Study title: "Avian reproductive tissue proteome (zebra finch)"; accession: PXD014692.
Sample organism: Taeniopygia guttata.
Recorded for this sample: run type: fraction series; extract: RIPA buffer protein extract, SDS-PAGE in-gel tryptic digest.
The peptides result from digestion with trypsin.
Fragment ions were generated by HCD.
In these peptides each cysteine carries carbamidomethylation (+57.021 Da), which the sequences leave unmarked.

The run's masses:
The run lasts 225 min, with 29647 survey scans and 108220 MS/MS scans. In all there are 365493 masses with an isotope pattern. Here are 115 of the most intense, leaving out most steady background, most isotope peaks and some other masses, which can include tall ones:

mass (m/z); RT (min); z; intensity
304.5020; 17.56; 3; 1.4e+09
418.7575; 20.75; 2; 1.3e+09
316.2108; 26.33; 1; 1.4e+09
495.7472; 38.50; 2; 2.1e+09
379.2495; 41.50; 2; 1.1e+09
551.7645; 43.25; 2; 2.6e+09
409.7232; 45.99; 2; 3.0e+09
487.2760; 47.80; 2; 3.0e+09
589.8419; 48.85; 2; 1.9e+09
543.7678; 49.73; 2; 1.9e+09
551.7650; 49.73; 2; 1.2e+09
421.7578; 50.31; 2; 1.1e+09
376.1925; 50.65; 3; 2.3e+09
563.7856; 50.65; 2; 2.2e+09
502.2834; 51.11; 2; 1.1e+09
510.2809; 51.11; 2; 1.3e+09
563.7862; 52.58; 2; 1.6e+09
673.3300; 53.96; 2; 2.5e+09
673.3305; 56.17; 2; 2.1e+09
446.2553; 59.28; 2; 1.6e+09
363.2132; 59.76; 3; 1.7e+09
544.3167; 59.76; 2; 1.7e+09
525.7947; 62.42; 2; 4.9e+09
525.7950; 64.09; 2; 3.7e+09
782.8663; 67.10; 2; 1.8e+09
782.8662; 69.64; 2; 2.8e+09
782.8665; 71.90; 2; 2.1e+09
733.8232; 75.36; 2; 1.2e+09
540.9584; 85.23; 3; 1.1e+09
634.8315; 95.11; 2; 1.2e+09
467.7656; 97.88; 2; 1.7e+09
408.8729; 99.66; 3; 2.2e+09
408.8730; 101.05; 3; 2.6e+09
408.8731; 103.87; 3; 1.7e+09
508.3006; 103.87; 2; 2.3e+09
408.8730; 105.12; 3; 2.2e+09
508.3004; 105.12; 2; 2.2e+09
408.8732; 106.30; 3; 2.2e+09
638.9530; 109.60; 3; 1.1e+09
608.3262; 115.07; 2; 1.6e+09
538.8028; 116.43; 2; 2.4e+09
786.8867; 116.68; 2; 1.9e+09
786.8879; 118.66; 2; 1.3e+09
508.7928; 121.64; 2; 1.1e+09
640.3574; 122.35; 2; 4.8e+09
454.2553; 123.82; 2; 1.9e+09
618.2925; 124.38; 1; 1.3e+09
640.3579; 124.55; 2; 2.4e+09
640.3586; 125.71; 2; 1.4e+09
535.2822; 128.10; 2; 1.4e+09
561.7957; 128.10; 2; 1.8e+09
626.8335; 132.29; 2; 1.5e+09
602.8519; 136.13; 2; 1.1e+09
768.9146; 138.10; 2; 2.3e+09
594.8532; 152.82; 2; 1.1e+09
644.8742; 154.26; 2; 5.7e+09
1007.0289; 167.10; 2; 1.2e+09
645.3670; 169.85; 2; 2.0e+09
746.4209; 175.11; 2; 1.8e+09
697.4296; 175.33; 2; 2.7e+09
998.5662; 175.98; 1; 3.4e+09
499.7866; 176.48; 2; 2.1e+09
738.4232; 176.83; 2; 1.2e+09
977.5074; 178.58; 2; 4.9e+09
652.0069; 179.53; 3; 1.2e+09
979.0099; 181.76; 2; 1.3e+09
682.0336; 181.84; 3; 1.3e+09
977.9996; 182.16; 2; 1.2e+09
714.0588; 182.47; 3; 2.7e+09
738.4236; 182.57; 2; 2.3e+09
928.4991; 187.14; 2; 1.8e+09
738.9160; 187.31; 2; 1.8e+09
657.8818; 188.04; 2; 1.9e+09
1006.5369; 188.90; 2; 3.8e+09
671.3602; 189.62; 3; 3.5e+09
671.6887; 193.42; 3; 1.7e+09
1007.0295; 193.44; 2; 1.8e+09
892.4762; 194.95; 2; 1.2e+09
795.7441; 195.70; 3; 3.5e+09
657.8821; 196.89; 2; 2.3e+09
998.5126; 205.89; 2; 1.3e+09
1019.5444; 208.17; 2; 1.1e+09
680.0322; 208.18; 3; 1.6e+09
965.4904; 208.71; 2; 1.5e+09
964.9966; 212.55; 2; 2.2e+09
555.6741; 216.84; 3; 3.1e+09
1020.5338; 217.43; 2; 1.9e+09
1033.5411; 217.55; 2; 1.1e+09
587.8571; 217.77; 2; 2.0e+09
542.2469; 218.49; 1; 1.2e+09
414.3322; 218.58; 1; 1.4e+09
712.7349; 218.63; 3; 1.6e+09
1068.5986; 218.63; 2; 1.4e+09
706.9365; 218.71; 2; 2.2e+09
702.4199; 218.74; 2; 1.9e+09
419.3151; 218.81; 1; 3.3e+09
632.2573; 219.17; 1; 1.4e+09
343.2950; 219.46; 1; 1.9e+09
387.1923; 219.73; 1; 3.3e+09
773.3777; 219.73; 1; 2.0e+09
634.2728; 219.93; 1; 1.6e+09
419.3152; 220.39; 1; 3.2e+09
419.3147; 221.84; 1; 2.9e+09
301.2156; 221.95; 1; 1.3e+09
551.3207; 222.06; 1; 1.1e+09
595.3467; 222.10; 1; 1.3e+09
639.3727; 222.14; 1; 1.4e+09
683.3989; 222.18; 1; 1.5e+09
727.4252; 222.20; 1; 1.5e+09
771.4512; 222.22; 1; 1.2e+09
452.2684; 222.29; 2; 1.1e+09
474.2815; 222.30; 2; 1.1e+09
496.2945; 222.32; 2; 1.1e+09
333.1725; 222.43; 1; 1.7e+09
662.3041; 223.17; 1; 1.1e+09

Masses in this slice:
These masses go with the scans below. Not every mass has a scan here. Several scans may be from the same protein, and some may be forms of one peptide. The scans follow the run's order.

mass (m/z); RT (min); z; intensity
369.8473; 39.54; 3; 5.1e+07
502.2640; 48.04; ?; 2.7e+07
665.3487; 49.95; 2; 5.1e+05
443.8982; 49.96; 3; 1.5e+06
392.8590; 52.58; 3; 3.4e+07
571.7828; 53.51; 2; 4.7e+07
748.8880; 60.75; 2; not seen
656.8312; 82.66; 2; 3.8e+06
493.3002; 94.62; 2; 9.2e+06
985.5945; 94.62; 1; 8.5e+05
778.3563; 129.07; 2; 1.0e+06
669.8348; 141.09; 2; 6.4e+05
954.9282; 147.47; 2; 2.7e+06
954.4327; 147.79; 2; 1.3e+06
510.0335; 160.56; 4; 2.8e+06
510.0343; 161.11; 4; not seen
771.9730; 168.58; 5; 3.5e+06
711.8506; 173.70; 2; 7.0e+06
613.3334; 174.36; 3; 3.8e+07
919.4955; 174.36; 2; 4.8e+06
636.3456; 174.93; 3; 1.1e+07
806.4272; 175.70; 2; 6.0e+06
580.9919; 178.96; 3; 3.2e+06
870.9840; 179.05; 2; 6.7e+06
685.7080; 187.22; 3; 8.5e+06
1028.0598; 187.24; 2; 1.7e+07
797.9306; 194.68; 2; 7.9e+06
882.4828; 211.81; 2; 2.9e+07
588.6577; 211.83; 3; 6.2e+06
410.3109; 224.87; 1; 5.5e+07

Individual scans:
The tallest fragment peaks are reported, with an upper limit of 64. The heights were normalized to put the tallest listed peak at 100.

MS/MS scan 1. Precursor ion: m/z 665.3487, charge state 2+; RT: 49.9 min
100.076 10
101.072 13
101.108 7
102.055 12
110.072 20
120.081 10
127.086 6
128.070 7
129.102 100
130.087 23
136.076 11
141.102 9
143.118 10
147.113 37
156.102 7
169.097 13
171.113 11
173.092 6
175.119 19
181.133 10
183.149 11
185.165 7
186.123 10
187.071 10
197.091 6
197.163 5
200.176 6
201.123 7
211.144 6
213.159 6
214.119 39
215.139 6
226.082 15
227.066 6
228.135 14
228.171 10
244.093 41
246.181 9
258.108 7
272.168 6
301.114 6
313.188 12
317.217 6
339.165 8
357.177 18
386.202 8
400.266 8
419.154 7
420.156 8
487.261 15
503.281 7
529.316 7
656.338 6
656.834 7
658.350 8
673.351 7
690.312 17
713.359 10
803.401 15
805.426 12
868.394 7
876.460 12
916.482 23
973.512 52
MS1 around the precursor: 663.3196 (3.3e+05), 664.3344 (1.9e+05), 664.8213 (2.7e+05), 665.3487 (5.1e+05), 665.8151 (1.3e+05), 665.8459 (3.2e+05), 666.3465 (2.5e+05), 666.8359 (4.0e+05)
Candidate sequences:
1. QDLPAFEEKPR	0.90
Protein: Heat shock 70 kDa protein 4 (HSPA4, H0YPI8)
Annotation: 973.512 -> y8, 244.093 -> b2, 175.119 -> y1, 357.177 -> b3, 226.082 -> b2-H2O, 487.261 -> y8++, 101.072 -> a1, 876.460 -> y7, 102.055 -> imm(E), 805.426 -> y6, 120.081 -> imm(F), 339.165 -> b3-H2O, 658.350 -> y5, 400.266 -> y3, 529.316 -> y4, 101.108 -> imm(K), 656.834 -> parent-NH3++, 272.168 -> y2, 227.066 -> b2-NH3, 656.338 -> parent-H2O++

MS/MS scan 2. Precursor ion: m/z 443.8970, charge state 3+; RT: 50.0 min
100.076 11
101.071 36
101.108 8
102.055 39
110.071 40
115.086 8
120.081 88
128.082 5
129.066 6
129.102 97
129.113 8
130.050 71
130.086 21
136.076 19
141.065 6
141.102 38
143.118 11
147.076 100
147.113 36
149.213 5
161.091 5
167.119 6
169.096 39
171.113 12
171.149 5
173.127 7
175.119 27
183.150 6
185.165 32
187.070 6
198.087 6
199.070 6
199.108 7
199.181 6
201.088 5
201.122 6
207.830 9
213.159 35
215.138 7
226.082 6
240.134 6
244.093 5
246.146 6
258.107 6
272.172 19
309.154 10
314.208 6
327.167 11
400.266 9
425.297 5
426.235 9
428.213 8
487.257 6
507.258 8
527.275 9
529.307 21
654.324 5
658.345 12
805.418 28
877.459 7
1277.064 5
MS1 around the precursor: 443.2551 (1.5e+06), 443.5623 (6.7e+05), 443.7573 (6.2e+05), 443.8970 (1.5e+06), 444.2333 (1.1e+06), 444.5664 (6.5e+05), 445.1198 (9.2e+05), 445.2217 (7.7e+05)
Same neutral mass as scan 1, in a different charge state and at about the same time. The peaks in common include that scan's b2, y1, y2, y3, y4, y5, y6 and y8++.
Candidate sequences:
1. QDLPAFEEKPR	0.99
Protein: Heat shock 70 kDa protein 4 (HSPA4, H0YPI8)
Annotation: 120.081 -> imm(F), 102.055 -> imm(E), 101.071 -> a1, 805.418 -> y6, 175.119 -> y1, 529.307 -> y4, 272.172 -> y2, 658.345 -> y5, 400.266 -> y3, 507.258 -> b5-H2O, 129.113 -> imm(R), 101.108 -> imm(K), 226.082 -> b2-H2O, 487.257 -> y8++, 244.093 -> b2, 654.324 -> b6-H2O

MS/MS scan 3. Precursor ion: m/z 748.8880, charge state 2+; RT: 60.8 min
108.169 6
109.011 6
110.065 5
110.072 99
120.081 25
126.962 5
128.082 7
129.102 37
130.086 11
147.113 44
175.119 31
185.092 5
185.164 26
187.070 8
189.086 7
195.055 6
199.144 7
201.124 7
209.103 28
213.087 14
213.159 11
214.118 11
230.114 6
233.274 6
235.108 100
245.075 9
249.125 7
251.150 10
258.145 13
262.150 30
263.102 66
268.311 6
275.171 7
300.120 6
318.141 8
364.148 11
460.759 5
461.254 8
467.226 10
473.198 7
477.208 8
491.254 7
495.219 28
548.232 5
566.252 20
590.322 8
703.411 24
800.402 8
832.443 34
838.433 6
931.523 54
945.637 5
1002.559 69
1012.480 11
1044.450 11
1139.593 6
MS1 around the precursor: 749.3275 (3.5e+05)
Candidate sequences:
1. EDIHAVEIVGGTTR	0.99
Protein: Heat shock 70 kDa protein 4 (HSPA4, H0YPI8)
Annotation: 110.072 -> imm(H), 1002.559 -> y10, 931.523 -> y9, 832.443 -> y8, 175.119 -> y1, 495.219 -> b4, 703.411 -> y7, 566.252 -> b5, 214.118 -> internal VGG, 467.226 -> a4, 245.075 -> b2, 477.208 -> b4-H2O, 590.322 -> y6, 491.254 -> y5

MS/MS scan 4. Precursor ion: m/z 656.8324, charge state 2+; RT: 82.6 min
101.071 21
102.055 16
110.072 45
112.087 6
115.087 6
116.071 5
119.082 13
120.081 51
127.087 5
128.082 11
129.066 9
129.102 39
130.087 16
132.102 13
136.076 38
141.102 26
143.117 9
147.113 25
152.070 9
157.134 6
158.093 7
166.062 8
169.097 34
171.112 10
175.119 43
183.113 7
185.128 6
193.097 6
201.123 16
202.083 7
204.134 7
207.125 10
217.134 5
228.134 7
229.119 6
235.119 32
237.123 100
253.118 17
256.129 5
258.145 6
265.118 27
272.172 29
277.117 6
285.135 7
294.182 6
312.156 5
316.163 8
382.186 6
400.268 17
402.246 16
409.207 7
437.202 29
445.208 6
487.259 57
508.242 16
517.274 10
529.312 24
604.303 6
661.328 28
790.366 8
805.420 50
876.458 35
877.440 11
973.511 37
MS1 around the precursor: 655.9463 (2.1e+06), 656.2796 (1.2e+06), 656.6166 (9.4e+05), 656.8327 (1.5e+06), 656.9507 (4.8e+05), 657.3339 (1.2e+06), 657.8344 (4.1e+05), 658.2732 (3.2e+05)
Against scan 2, the neutral mass is about 17.02 Da lighter. The peaks in common include scan 2's y1, y2, y3, y4, y6 and y8++.
Candidate sequences:
1. (pyro)-QDLPAFEEKPR	0.99
Protein: Heat shock 70 kDa protein 4 (HSPA4, H0YPI8)
Annotation: 487.259 -> y8++, 120.081 -> imm(F), 805.420 -> y6, 175.119 -> y1, 973.511 -> y8, 876.458 -> y7, 437.202 -> b4, 272.172 -> y2, 529.312 -> y4, 101.071 -> imm(Q), 400.268 -> y3, 102.055 -> imm(E), 508.242 -> b5, 316.163 -> internal PAF, 409.207 -> a4, 158.093 -> y1-NH3, 445.208 -> internal PAFE, 112.087 -> imm(R-NH3), 312.156 -> a3

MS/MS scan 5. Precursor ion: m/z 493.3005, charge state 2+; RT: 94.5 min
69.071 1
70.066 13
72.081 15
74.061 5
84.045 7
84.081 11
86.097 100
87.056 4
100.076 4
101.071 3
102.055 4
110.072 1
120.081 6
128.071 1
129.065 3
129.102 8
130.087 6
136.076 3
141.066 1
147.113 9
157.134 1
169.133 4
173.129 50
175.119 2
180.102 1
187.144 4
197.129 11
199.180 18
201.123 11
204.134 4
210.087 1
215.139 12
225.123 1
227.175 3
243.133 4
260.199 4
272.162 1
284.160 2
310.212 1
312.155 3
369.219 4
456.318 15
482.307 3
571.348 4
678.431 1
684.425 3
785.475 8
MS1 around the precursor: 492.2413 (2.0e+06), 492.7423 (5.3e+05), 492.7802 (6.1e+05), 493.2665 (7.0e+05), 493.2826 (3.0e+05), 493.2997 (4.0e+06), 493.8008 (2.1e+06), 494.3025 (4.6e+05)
Candidate sequences:
1. SLTLDPVIK	0.99
Protein: Heat shock 70 kDa protein 4 (HSPA4, H0YPI8)
Annotation: 86.097 -> imm(L/I), 173.129 -> a2, 456.318 -> y4, 72.081 -> imm(V), 70.066 -> imm(P), 215.139 -> internal LT, 197.129 -> internal PV, 201.123 -> b2, 84.081 -> imm(K-NH3), 147.113 -> y1, 129.102 -> y1-H2O, 785.475 -> y7, 130.087 -> y1-NH3, 74.061 -> imm(T), 260.199 -> y2, 169.133 -> internal PV-CO, 187.144 -> internal LT-CO, 571.348 -> y5, 312.155 -> internal DPV, 684.425 -> y6, 284.160 -> b3-H2O, 310.212 -> internal PVI

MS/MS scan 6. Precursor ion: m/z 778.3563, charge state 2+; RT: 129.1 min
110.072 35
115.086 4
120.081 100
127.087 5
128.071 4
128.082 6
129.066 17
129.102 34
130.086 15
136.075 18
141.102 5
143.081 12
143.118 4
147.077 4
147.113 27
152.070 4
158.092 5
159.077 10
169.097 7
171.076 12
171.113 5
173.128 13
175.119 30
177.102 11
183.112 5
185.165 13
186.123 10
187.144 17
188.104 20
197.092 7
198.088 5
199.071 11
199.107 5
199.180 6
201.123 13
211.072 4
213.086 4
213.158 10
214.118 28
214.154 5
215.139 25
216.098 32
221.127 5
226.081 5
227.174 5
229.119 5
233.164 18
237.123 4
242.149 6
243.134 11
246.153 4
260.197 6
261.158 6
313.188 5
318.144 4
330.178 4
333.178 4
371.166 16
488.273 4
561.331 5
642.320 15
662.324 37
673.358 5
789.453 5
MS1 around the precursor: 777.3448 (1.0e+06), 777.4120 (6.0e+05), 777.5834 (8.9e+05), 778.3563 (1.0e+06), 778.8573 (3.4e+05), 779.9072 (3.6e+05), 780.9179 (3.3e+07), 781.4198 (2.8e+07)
Candidate sequences: unidentified

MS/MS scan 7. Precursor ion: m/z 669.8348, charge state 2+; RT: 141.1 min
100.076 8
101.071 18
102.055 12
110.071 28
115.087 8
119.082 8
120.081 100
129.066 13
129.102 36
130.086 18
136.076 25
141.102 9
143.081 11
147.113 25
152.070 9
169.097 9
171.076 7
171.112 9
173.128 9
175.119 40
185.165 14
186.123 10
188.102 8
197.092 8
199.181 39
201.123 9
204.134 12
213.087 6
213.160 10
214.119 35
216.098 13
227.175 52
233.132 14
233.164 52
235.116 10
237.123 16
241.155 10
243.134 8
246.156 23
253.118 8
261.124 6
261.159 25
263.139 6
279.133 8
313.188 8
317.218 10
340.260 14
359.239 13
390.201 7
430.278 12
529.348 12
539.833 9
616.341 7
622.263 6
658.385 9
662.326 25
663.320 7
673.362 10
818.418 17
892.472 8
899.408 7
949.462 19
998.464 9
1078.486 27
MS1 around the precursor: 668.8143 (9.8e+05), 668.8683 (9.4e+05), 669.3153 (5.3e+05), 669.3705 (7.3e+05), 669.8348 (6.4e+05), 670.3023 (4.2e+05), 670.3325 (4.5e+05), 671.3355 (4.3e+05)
Candidate sequences:
1. FLEMCEGLLAR	0.90
Protein: Heat shock 70 kDa protein 4 (HSPA4, H0YPI8)
Annotation: 120.081 -> imm(F), 233.164 -> a2, 175.119 -> y1, 261.159 -> b2, 246.156 -> y2, 949.462 -> y8, 818.418 -> y7, 359.239 -> y3, 529.348 -> y5, 102.055 -> imm(E), 658.385 -> y6, 390.201 -> b3

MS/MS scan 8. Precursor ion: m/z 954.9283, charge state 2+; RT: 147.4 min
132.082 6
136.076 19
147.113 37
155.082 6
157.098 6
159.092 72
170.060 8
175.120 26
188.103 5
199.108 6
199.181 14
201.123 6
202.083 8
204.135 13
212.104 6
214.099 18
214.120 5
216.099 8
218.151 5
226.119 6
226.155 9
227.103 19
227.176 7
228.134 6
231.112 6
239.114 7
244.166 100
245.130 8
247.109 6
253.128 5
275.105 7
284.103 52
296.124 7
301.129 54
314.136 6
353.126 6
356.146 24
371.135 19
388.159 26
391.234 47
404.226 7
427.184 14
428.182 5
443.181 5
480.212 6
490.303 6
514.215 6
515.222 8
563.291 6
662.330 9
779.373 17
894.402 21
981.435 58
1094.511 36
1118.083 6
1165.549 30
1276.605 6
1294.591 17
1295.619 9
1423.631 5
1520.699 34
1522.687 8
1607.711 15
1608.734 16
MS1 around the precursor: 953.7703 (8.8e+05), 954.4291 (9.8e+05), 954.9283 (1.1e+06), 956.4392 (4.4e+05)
Candidate sequences:
1. WNSPEEALSDCEVFPK selected as M+1	0.99
Protein: Heat shock 70 kDa protein 4 (HSPA4, H0YPI8)
Annotation: 244.166 -> y2, 159.092 -> imm(W), 981.435 -> y8, 301.129 -> b2, 284.103 -> b2-NH3, 391.234 -> y3, 147.113 -> y1, 1094.511 -> y9, 1520.699 -> y13, 1165.549 -> y10, 388.159 -> b3, 356.146 -> internal PEE, 894.402 -> y7, 371.135 -> b3-NH3, 227.103 -> internal PE, 1294.591 -> y11, 779.373 -> y6, 1607.711 -> y14, 427.184 -> internal PEEA, 226.155 -> y2-H2O, 202.083 -> internal NS, 245.130 -> internal FP, 296.124 -> internal SPE-H2O, 199.108 -> internal PE-CO, 490.303 -> y4, 1276.605 -> y11-H2O, 314.136 -> internal SPE, 201.123 -> internal LS, 1423.631 -> y12

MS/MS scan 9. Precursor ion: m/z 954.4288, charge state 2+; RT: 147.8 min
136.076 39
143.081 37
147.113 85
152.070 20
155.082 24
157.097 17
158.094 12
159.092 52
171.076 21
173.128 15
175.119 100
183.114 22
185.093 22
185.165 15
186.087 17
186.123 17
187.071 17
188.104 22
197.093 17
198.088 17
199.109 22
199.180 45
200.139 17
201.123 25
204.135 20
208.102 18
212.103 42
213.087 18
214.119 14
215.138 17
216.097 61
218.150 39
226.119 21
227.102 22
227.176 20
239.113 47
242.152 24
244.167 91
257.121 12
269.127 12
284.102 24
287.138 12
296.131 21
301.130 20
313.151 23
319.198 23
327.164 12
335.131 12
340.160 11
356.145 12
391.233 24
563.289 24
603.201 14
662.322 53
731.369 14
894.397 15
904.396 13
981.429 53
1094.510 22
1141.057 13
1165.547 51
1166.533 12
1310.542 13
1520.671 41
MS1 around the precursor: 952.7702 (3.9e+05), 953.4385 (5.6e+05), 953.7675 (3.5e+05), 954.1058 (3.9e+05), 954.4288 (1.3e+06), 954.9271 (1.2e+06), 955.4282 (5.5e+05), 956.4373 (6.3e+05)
Candidate sequences:
1. WNSPEEALSDCEVFPK	0.99
Protein: Heat shock 70 kDa protein 4 (HSPA4, H0YPI8)
Annotation: 244.167 -> y2, 147.113 -> y1, 981.429 -> y8, 159.092 -> imm(W), 1165.547 -> y10, 1520.671 -> y13, 284.102 -> b2-NH3, 391.233 -> y3, 1094.510 -> y9, 301.130 -> b2, 894.397 -> y7, 356.145 -> internal PEE

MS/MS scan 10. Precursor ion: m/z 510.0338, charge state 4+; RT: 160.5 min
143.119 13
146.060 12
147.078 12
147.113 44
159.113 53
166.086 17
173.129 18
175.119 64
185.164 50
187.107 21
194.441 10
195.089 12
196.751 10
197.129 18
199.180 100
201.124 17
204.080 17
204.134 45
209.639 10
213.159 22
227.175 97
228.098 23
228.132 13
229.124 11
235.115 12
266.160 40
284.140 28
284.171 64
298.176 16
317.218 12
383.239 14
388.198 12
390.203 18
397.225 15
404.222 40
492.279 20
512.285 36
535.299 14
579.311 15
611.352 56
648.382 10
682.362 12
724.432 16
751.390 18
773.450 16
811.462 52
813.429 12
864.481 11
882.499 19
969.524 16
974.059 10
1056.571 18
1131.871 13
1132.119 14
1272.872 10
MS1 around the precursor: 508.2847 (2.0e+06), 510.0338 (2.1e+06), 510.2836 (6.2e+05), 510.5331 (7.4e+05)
Candidate sequences:
1. INIHGIFSVSSASLVEVHK	0.99
Protein: Heat shock 70 kDa protein 4 (HSPA4, H0YPI8)
Annotation: 284.171 -> y2, 611.352 -> y5, 811.462 -> y7, 147.113 -> y1, 266.160 -> y2-H2O, 512.285 -> y4, 882.499 -> b8, 1056.571 -> y10, 724.432 -> y6, 969.524 -> y9, 397.225 -> y7-H2O++, 535.299 -> b5, 383.239 -> y3, 228.132 -> b2, 864.481 -> b8-H2O, 648.382 -> b6

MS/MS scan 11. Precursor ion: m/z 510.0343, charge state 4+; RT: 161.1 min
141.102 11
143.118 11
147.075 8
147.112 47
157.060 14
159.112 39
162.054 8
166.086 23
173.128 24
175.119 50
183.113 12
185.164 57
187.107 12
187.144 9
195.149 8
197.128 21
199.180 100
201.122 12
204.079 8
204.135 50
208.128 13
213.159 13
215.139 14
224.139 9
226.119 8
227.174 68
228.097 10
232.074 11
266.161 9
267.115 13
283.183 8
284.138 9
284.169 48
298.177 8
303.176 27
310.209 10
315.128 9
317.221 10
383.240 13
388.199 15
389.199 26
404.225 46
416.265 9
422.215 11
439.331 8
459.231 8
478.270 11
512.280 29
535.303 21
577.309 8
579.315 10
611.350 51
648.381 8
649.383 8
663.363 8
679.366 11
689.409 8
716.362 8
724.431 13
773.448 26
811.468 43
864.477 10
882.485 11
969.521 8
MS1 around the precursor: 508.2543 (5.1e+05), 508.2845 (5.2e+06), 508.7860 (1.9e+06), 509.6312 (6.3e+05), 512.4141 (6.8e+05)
The same precursor as scan 10. The peaks in common include scan 10's y1, y2, y3, y4, y5, y6, y7 and y9.
Candidate sequences:
1. INIHGIFSVSSASLVEVHK	0.99
Protein: Heat shock 70 kDa protein 4 (HSPA4, H0YPI8)
Annotation: 611.350 -> y5, 284.169 -> y2, 147.112 -> y1, 811.468 -> y7, 512.280 -> y4, 535.303 -> b5, 724.431 -> y6, 383.240 -> y3, 882.485 -> b8, 422.215 -> internal NIHG, 478.270 -> b4, 864.477 -> b8-H2O, 266.161 -> y2-H2O, 969.521 -> y9, 648.381 -> b6

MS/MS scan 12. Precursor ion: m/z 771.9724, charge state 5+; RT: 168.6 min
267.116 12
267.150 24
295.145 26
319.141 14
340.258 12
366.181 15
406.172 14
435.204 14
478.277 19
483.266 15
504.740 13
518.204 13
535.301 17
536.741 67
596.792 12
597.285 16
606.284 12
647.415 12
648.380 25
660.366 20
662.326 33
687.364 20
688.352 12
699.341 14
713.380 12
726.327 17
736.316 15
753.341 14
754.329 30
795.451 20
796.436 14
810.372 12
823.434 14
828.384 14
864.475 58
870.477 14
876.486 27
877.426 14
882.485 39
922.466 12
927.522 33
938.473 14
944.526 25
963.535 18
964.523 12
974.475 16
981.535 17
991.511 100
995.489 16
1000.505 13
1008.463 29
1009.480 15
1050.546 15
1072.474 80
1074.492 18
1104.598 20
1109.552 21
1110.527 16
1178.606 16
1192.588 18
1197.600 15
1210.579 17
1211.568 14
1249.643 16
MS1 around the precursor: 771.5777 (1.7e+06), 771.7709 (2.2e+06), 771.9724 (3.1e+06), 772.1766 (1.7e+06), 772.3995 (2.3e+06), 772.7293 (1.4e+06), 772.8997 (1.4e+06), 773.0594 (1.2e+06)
Candidate sequences:
1. INIHGIFSVSSASLVEVHKFDENEEPM(ox)ETDQHAK selected as M+2	0.65
2. INIHGIFSVSSASLVEVHKFDEN(deam)EEPM(ox)ETDQHAK selected as M+1	0.15
3. INIHGIFSVSSASLVEVHKFDENEEP(ox)METDQHAK selected as M+2	0.10
Protein: Heat shock 70 kDa protein 4 (HSPA4, H0YPI8)
Annotation under the best match: 1072.474 -> y9, 536.741 -> y9++, 864.475 -> b8-H2O, 882.485 -> b8, 648.380 -> b6, 795.451 -> b7, 478.277 -> b4, 963.535 -> b9-H2O, 535.301 -> b5, 483.266 -> y4, 1009.480 -> b27+++, 828.384 -> y7, 699.341 -> y6, 504.740 -> y9-CH4SO++, 964.523 -> b9-NH3, 810.372 -> y7-H2O

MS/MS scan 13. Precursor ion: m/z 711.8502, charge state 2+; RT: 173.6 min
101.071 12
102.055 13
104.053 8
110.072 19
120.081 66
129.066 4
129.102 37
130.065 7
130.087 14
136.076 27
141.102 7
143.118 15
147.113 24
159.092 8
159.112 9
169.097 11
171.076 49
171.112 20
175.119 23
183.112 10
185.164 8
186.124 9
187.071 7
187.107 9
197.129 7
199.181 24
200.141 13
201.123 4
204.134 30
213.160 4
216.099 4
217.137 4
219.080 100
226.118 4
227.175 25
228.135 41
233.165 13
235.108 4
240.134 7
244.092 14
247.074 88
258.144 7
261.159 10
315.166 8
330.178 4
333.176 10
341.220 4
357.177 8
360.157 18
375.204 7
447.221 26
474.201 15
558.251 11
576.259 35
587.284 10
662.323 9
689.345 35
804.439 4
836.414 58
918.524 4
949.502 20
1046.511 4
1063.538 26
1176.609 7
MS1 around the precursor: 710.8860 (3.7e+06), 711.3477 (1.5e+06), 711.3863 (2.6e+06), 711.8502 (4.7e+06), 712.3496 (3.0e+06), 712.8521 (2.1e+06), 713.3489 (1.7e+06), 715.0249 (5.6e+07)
Candidate sequences:
1. DMLNLFIENEGK	0.99
Protein: Heat shock 70 kDa protein 4 (HSPA4, H0YPI8)
Annotation: 219.080 -> a2, 247.074 -> b2, 120.081 -> imm(F), 836.414 -> y7, 228.135 -> internal LN, 129.102 -> y1-H2O, 689.345 -> y6, 576.259 -> y5, 204.134 -> y2, 1063.538 -> y9, 447.221 -> y4, 147.113 -> y1, 949.502 -> y8, 360.157 -> b3, 474.201 -> b4, 244.092 -> internal EN, 130.087 -> y1-NH3, 200.141 -> internal LN-CO, 233.165 -> internal LF-CO, 102.055 -> imm(E), 558.251 -> y5-H2O, 261.159 -> internal LF, 333.176 -> y3, 587.284 -> b5, 187.107 -> y2-NH3, 186.124 -> y2-H2O, 315.166 -> y3-H2O, 357.177 -> internal IEN, 104.053 -> imm(M), 187.071 -> internal EG, 375.204 -> internal NLF, 1046.511 -> y9-NH3, 341.220 -> internal LNL, 216.099 -> internal EN-CO

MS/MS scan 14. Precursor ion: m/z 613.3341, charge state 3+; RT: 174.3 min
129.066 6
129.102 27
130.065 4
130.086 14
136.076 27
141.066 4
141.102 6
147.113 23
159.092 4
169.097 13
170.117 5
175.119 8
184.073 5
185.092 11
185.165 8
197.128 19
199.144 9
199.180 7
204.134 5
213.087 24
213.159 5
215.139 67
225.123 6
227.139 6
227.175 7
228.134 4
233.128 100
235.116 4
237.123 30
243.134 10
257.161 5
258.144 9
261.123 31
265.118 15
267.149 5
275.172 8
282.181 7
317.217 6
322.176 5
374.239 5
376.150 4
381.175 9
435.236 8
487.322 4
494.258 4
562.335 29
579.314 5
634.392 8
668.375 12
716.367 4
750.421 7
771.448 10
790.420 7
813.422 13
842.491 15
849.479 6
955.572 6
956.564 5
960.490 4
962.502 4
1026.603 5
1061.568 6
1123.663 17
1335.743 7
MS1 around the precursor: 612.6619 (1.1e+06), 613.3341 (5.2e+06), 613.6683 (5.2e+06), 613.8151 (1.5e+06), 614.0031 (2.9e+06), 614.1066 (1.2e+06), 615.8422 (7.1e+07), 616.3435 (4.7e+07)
Candidate sequences:
1. ELPYPDPAIAHFLVQK	0.99
Protein: Heat shock 70 kDa protein 4 (HSPA4, H0YPI8)
Annotation: 215.139 -> a2, 562.335 -> y10++, 129.102 -> y1-H2O, 136.076 -> imm(Y), 147.113 -> y1, 1123.663 -> y10, 842.491 -> y7, 130.086 -> y1-NH3, 668.375 -> y12++, 771.448 -> y6, 243.134 -> b2, 258.144 -> y2-NH3, 381.175 -> internal PDPA, 634.392 -> y5, 275.172 -> y2, 282.181 -> internal PAI, 1335.743 -> y12, 955.572 -> y8, 225.123 -> b2-H2O, 257.161 -> y2-H2O, 322.176 -> b3-H2O, 374.239 -> y3, 1026.603 -> y9, 487.322 -> y4, 376.150 -> internal YPD, 494.258 -> internal PDPAI

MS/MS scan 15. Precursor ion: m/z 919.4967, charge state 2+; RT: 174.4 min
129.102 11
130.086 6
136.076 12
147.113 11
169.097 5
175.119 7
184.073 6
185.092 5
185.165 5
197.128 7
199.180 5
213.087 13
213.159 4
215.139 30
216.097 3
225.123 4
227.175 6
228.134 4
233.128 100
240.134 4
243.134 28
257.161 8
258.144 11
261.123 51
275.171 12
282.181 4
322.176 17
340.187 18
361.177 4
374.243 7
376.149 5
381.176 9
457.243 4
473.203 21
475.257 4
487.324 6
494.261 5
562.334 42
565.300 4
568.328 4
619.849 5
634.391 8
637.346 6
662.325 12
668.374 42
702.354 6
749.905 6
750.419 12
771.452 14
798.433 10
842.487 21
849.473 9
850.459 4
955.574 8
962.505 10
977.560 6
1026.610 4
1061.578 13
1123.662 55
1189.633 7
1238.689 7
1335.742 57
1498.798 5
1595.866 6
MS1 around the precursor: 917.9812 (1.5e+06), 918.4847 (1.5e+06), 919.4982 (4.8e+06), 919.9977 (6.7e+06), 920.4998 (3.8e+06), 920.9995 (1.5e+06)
The same neutral mass as scan 14, in a different charge state and at about the same time. Shared peaks include that scan's y6, y7, y8, y9, y10, y10++, y12 and y12++.
Candidate sequences:
1. ELPYPDPAIAHFLVQK	0.99
Protein: Heat shock 70 kDa protein 4 (HSPA4, H0YPI8)
Annotation: 233.128 -> internal PY-CO, 1335.742 -> y12, 1123.662 -> y10, 261.123 -> internal PY, 562.334 -> y10++, 668.374 -> y12++, 215.139 -> a2, 243.134 -> b2, 473.203 -> internal PYPD, 842.487 -> y7, 340.187 -> b3, 322.176 -> b3-H2O, 771.452 -> y6, 213.087 -> internal PD, 136.076 -> imm(Y), 275.171 -> y2, 147.113 -> y1, 258.144 -> y2-NH3, 129.102 -> y1-H2O, 798.433 -> y14++, 381.176 -> internal PDPA, 634.391 -> y5, 955.574 -> y8, 257.161 -> y2-H2O, 374.243 -> y3, 1238.689 -> y11, 749.905 -> y13++, 637.346 -> internal PAIAHF, 487.324 -> y4, 1595.866 -> y14, 130.086 -> y1-NH3, 1498.798 -> y13, 169.097 -> internal PA, 494.261 -> internal PDPAI, 185.092 -> internal PD-CO, 376.149 -> internal YPD, 185.165 -> internal LV-CO, 619.849 -> y11++, 228.134 -> internal VQ, 225.123 -> b2-H2O, 565.300 -> internal PDPAIA, 282.181 -> internal PAI, 213.159 -> internal LV, 1026.610 -> y9

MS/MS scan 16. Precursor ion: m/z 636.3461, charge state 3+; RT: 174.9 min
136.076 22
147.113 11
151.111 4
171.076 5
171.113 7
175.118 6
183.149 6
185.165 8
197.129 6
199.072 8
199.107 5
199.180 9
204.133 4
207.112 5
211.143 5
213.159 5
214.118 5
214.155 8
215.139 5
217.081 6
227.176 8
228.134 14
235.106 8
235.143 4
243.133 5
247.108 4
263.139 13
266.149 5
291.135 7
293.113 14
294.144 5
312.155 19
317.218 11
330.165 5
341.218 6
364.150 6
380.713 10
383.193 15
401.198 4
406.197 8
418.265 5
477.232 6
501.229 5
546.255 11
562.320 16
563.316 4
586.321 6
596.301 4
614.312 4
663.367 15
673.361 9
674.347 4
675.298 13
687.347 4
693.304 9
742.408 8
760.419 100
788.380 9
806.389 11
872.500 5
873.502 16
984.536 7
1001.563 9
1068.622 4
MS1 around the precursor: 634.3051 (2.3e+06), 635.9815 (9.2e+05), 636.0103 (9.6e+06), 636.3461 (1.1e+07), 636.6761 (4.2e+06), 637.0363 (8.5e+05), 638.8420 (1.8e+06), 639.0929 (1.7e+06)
Candidate sequences:
1. ESLAYELVQLPTGSTGIK selected as M+1	0.99
Protein: Heat shock 70 kDa protein 4 (HSPA4, H0YPI8)
Annotation: 760.419 -> y8, 136.076 -> imm(Y), 312.155 -> b3-H2O, 873.502 -> y9, 562.320 -> y6, 663.367 -> y7, 383.193 -> b4-H2O, 293.113 -> internal YE, 228.134 -> internal VQ, 675.298 -> b6-H2O, 546.255 -> b5-H2O, 806.389 -> b7, 147.113 -> y1, 317.218 -> y3, 380.713 -> y8++, 788.380 -> b7-H2O, 1001.563 -> y10, 693.304 -> b6, 406.197 -> internal YEL, 185.165 -> internal LV-CO, 235.106 -> internal AY, 742.408 -> y8-H2O, 199.072 -> b2-H2O, 984.536 -> y10-NH3, 171.113 -> internal GI, 341.218 -> internal LVQ, 183.149 -> internal LP-CO, 477.232 -> internal LAYE, 364.150 -> internal AYE, 217.081 -> b2, 501.229 -> internal PTGSTG, 418.265 -> y4, 213.159 -> internal LV, 211.143 -> internal LP, 330.165 -> b3, 207.112 -> internal AY-CO, 215.139 -> internal EL-CO, 199.107 -> internal PT, 243.133 -> internal EL, 401.198 -> b4

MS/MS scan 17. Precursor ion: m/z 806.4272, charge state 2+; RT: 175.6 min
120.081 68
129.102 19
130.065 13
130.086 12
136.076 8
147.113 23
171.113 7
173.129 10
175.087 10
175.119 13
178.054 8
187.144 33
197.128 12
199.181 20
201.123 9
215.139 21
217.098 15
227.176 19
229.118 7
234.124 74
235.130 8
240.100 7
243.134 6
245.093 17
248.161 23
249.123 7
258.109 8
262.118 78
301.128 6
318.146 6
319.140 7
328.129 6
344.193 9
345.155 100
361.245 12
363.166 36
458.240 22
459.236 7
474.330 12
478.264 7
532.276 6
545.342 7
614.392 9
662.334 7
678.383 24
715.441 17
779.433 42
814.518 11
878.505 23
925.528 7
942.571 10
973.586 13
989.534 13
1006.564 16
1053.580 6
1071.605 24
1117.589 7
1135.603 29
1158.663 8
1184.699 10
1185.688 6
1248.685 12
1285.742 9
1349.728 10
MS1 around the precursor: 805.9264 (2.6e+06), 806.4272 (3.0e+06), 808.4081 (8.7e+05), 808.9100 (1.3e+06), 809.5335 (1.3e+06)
Candidate sequences:
1. NFTIEQVTGM(ox)LLTK selected as M+1	0.99
Protein: Heat shock 70 kDa protein 4 (HSPA4, H0YPI8)
Annotation: 345.155 -> b3-H2O, 262.118 -> b2, 234.124 -> a2, 120.081 -> imm(F), 779.433 -> y7, 363.166 -> b3, 187.144 -> internal TI-CO, 1135.603 -> y10, 1071.605 -> y10-CH4SO, 678.383 -> y6, 147.113 -> y1, 248.161 -> y2, 878.505 -> y8, 458.240 -> b4-H2O, 215.139 -> internal TI, 199.181 -> internal LL-CO, 227.176 -> internal LL, 129.102 -> y1-H2O, 245.093 -> b2-NH3, 1006.564 -> y9, 989.534 -> y9-NH3, 474.330 -> y4, 361.245 -> y3, 1248.685 -> y11, 130.086 -> y1-NH3, 197.128 -> internal TI-H2O, 173.129 -> internal VT-CO, 1349.728 -> y12, 1285.742 -> y12-CH4SO, 201.123 -> internal VT, 258.109 -> internal EQ, 240.100 -> internal EQ-H2O, 249.123 -> internal FT, 1117.589 -> y10-H2O, 243.134 -> internal IE, 318.146 -> internal GM(ox)L

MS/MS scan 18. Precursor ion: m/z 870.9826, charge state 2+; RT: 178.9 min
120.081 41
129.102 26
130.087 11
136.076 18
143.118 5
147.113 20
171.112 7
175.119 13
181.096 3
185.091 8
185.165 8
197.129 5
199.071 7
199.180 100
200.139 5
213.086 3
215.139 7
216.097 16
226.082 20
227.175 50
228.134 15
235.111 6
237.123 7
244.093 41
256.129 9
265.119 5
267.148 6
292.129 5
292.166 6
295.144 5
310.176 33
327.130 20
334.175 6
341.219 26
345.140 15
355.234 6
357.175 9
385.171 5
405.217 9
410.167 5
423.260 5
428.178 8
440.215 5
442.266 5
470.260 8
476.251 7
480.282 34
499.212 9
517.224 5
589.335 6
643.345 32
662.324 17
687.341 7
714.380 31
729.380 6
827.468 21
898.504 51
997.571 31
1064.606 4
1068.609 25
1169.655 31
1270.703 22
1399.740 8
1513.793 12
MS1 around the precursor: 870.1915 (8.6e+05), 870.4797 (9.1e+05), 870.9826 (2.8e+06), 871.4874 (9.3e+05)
Candidate sequences:
1. LINETTAVALAYGIYK selected as M+1	0.99
Protein: Heat shock 70 kDa protein 4 (HSPA4, H0YPI8)
Annotation: 199.180 -> a2, 898.504 -> y8, 227.175 -> b2, 244.093 -> internal NE, 480.282 -> y4, 310.176 -> y2, 643.345 -> y5, 1169.655 -> y11, 714.380 -> y6, 997.571 -> y9, 341.219 -> b3, 129.102 -> y1-H2O, 1068.609 -> y10, 1270.703 -> y12, 827.468 -> y7, 226.082 -> internal NE-H2O, 327.130 -> internal NET-H2O, 147.113 -> y1, 136.076 -> imm(Y), 216.097 -> internal NE-CO, 345.140 -> internal NET, 228.134 -> internal IN, 1513.793 -> y14, 130.087 -> y1-NH3, 357.175 -> internal INE, 470.260 -> b4, 1399.740 -> y13, 171.112 -> internal AV, 334.175 -> internal YGI, 292.166 -> y2-H2O, 355.234 -> internal AVAL, 200.139 -> internal IN-CO, 442.266 -> a4, 423.260 -> y3, 292.129 -> internal AYG, 143.118 -> internal AV-CO

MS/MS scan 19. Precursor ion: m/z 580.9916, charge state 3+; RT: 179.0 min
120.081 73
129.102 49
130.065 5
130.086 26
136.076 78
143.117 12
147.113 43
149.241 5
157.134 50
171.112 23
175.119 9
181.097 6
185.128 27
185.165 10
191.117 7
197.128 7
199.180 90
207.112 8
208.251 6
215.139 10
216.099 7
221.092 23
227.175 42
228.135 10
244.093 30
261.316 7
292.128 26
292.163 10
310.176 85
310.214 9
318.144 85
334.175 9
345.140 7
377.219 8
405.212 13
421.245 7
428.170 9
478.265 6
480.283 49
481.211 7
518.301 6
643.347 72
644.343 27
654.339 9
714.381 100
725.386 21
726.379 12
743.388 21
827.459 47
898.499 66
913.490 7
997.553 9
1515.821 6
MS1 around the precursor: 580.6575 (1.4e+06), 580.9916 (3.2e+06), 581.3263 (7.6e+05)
Candidate sequences:
1. LINETTAVALAYGIYK selected as M+1	0.99
Protein: Heat shock 70 kDa protein 4 (HSPA4, H0YPI8)
Annotation: 714.381 -> y6, 199.180 -> a2, 310.176 -> y2, 136.076 -> imm(Y), 643.347 -> y5, 898.499 -> y8, 157.134 -> internal AL-CO, 480.283 -> y4, 129.102 -> y1-H2O, 827.459 -> y7, 147.113 -> y1, 227.175 -> b2, 244.093 -> internal NE, 185.128 -> internal AL, 292.128 -> internal AYG, 130.086 -> y1-NH3, 171.112 -> internal AV, 221.092 -> internal YG, 725.386 -> b7-H2O, 743.388 -> b7, 405.212 -> internal LAYG, 726.379 -> b7-NH3, 143.117 -> internal AV-CO, 228.135 -> internal IN, 292.163 -> y2-H2O, 997.553 -> y9, 334.175 -> internal YGI, 654.339 -> b6-H2O, 345.140 -> internal NET, 216.099 -> internal NE-CO, 913.490 -> b9

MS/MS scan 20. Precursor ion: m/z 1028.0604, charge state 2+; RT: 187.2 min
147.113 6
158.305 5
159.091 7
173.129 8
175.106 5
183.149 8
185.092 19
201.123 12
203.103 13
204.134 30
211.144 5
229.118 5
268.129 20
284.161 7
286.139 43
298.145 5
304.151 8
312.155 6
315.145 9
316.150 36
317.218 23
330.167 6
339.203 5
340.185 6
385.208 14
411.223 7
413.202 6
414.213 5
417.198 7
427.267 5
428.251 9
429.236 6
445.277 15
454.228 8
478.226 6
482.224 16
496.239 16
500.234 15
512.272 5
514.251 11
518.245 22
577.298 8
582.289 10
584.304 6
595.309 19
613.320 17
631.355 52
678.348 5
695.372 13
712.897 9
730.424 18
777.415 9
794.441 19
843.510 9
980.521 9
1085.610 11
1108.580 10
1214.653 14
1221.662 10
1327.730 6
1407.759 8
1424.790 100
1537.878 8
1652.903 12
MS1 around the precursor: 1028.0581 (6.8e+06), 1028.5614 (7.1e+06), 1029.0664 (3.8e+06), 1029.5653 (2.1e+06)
Candidate sequences:
1. TTTVDLPIENQLVWQIGK	0.99
Protein: Heat shock 70 kDa protein 4 (HSPA4, H0YPI8)
Annotation: 631.355 -> y5, 286.139 -> b3-H2O, 316.150 -> internal TVD, 204.134 -> y2, 317.218 -> y3, 518.245 -> b5, 185.092 -> b2-H2O, 730.424 -> y6, 613.320 -> b6-H2O, 500.234 -> b5-H2O, 445.277 -> y4, 1214.653 -> y10, 385.208 -> b4-H2O, 695.372 -> internal PIENQL, 203.103 -> b2, 201.123 -> internal TV, 1652.903 -> y14, 1085.610 -> y9, 582.289 -> internal PIENQ, 843.510 -> y7, 315.145 -> internal WQ, 428.251 -> y4-NH3, 712.897 -> y12++, 173.129 -> internal TV-CO, 1537.878 -> y13, 454.228 -> internal PIEN, 304.151 -> b3, 183.149 -> internal LP-CO, 159.091 -> imm(W), 417.198 -> internal TTVD, 340.185 -> internal PIE, 429.236 -> internal TVDL, 147.113 -> y1, 1327.730 -> y11, 427.267 -> y4-H2O, 211.144 -> internal LP, 175.106 -> a2, 229.118 -> internal DL, 414.213 -> internal VWQ

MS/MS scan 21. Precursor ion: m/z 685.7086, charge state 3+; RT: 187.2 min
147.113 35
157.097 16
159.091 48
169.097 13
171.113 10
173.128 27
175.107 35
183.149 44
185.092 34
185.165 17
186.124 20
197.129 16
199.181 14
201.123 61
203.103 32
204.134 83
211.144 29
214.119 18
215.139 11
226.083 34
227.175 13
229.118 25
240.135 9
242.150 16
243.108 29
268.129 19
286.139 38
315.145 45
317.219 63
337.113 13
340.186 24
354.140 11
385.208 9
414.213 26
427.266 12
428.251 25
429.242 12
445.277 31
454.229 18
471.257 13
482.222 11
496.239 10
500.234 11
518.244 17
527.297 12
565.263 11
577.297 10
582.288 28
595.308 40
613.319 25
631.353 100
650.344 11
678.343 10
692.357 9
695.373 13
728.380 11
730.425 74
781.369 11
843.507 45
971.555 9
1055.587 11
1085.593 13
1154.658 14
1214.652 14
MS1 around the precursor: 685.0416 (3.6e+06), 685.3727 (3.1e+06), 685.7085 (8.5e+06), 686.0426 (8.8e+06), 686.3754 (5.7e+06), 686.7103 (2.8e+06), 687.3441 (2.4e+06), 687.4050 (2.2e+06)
The same neutral mass as scan 20, at another charge and at about the same time. Shared peaks include scan 20's y1, y2, y3, y4, y5, y6, y7 and y10.
Candidate sequences:
1. TTTVDLPIENQLVWQIGK	0.99
Protein: Heat shock 70 kDa protein 4 (HSPA4, H0YPI8)
Annotation: 631.353 -> y5, 204.134 -> y2, 730.425 -> y6, 317.219 -> y3, 201.123 -> internal TV, 159.091 -> imm(W), 315.145 -> internal WQ, 843.507 -> y7, 183.149 -> internal LP-CO, 286.139 -> b3-H2O, 147.113 -> y1, 175.107 -> a2, 185.092 -> b2-H2O, 203.103 -> b2, 445.277 -> y4, 243.108 -> internal NQ, 211.144 -> internal LP, 582.288 -> internal PIENQ, 173.128 -> internal TV-CO, 414.213 -> internal VWQ, 229.118 -> internal DL, 428.251 -> y4-NH3, 613.319 -> b6-H2O, 340.186 -> internal PIE, 186.124 -> y2-H2O, 454.229 -> internal PIEN, 518.244 -> b5, 242.150 -> internal QL, 1214.652 -> y10, 695.373 -> internal PIENQL, 427.266 -> y4-H2O, 527.297 -> internal QLVW, 728.380 -> b7, 500.234 -> b5-H2O, 171.113 -> internal IG, 385.208 -> b4-H2O

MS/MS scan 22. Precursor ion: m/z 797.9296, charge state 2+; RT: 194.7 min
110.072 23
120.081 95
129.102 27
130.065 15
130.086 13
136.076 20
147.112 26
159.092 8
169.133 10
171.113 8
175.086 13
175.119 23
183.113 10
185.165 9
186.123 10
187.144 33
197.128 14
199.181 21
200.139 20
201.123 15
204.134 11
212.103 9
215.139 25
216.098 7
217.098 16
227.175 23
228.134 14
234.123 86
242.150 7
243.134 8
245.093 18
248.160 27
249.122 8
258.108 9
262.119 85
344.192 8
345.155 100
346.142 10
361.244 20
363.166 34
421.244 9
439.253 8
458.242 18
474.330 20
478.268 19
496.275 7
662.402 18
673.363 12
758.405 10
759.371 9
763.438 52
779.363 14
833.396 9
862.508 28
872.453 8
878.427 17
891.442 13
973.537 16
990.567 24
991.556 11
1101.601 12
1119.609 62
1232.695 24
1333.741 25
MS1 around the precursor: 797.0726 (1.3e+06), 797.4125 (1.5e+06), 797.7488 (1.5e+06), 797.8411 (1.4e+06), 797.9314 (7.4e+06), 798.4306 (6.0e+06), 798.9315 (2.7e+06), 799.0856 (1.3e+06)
Candidate sequences:
1. NFTIEQVTGMLLTK	0.99
Protein: Heat shock 70 kDa protein 4 (HSPA4, H0YPI8)
Annotation: 345.155 -> b3-H2O, 120.081 -> imm(F), 234.123 -> a2, 262.119 -> b2, 1119.609 -> y10, 763.438 -> y7, 363.166 -> b3, 187.144 -> internal TI-CO, 862.508 -> y8, 248.160 -> y2, 129.102 -> y1-H2O, 147.112 -> y1, 215.139 -> internal TI, 1333.741 -> y12, 1232.695 -> y11, 990.567 -> y9, 227.175 -> internal LL, 199.181 -> internal LL-CO, 200.139 -> internal QV-CO, 474.330 -> y4, 361.244 -> y3, 458.242 -> b4-H2O, 245.093 -> b2-NH3, 973.537 -> y9-NH3, 201.123 -> internal VT, 228.134 -> internal QV, 197.128 -> internal TI-H2O, 130.086 -> y1-NH3, 1101.601 -> y10-H2O, 183.113 -> internal VT-H2O, 346.142 -> b3-NH3, 258.108 -> internal EQ, 249.122 -> internal FT, 243.134 -> internal IE

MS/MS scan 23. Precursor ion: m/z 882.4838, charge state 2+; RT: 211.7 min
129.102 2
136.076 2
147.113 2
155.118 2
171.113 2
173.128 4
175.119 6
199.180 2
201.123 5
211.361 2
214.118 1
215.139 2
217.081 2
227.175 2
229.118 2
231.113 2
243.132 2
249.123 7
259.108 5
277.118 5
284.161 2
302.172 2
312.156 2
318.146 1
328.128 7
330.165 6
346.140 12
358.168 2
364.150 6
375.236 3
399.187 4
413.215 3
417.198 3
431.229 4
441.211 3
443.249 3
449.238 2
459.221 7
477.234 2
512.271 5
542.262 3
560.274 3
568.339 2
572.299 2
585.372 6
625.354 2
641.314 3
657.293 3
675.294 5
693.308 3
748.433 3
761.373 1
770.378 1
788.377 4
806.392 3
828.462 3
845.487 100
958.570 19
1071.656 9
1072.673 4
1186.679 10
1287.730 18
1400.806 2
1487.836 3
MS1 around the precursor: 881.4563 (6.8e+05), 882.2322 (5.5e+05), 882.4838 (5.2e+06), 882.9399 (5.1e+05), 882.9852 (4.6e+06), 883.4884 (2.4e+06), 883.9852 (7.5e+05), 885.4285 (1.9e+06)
Candidate sequences:
1. EFSITDLIPYPISLR	0.99
Protein: Heat shock 70 kDa protein 4 (HSPA4, H0YPI8)
Annotation: 845.487 -> y7, 958.570 -> y8, 1287.730 -> y11, 346.140 -> b3-H2O, 1186.679 -> y10, 1071.656 -> y9, 459.221 -> b4-H2O, 249.123 -> a2, 364.150 -> b3, 585.372 -> y5, 330.165 -> internal ITD, 175.119 -> y1, 277.118 -> b2, 201.123 -> internal SI, 259.108 -> b2-H2O, 675.294 -> b6-H2O, 173.128 -> internal SI-CO, 788.377 -> b7-H2O, 693.308 -> b6, 560.274 -> b5-H2O, 375.236 -> y3, 417.198 -> internal SITD, 828.462 -> y7-NH3, 806.392 -> b7, 1487.836 -> y13, 748.433 -> y6, 443.249 -> internal ITDL, 199.180 -> internal LI-CO, 227.175 -> internal LI, 568.339 -> y5-NH3, 302.172 -> internal SIT, 215.139 -> internal IT, 136.076 -> imm(Y), 449.238 -> a4, 1400.806 -> y12, 229.118 -> internal DL, 284.161 -> internal SIT-H2O, 217.081 -> internal TD, 477.234 -> b4, 312.156 -> internal ITD-H2O

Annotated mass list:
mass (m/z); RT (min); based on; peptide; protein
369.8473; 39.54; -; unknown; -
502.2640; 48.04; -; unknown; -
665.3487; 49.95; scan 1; QDLPAFEEKPR; HSPA4
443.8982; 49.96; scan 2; QDLPAFEEKPR; HSPA4
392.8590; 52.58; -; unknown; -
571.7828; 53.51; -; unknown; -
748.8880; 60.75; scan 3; EDIHAVEIVGGTTR; HSPA4
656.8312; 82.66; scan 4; (pyro)-QDLPAFEEKPR; HSPA4
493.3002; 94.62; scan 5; SLTLDPVIK; HSPA4
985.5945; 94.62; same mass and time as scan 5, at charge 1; SLTLDPVIK; HSPA4
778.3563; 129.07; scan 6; unknown; -
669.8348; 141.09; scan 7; FLEMCEGLLAR; HSPA4
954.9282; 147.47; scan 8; WNSPEEALSDCEVFPK selected as M+1; HSPA4
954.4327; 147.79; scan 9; WNSPEEALSDCEVFPK; HSPA4
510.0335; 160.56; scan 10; INIHGIFSVSSASLVEVHK; HSPA4
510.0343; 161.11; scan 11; INIHGIFSVSSASLVEVHK; HSPA4
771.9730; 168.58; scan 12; INIHGIFSVSSASLVEVHKFDENEEPM(ox)ETDQHAK selected as M+2 (modification uncertain); HSPA4
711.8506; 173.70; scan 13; DMLNLFIENEGK; HSPA4
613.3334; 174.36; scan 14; ELPYPDPAIAHFLVQK; HSPA4
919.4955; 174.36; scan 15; ELPYPDPAIAHFLVQK; HSPA4
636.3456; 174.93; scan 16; ESLAYELVQLPTGSTGIK selected as M+1; HSPA4
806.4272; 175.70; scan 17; NFTIEQVTGM(ox)LLTK selected as M+1; HSPA4
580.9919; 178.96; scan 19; LINETTAVALAYGIYK selected as M+1; HSPA4
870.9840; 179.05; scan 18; LINETTAVALAYGIYK selected as M+1; HSPA4
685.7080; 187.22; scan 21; TTTVDLPIENQLVWQIGK; HSPA4
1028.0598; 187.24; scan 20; TTTVDLPIENQLVWQIGK; HSPA4
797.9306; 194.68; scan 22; NFTIEQVTGMLLTK; HSPA4
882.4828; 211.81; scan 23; EFSITDLIPYPISLR; HSPA4
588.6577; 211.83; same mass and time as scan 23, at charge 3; EFSITDLIPYPISLR; HSPA4
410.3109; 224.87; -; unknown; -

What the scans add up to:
- Scans 1, 2, 3, 4, 5, 7, 8, 9, 10, 11, 12, 13, 14, 15, 16, 17, 18, 19, 20, 21, 22 and 23: 14 peptides of Heat shock 70 kDa protein 4 (HSPA4, H0YPI8). These scans cover residues 85-102, 111-124, 170-196, 306-316, 333-346, 391-421, 450-465, 483-516, 572-601 and 754-762 of its 836 residues.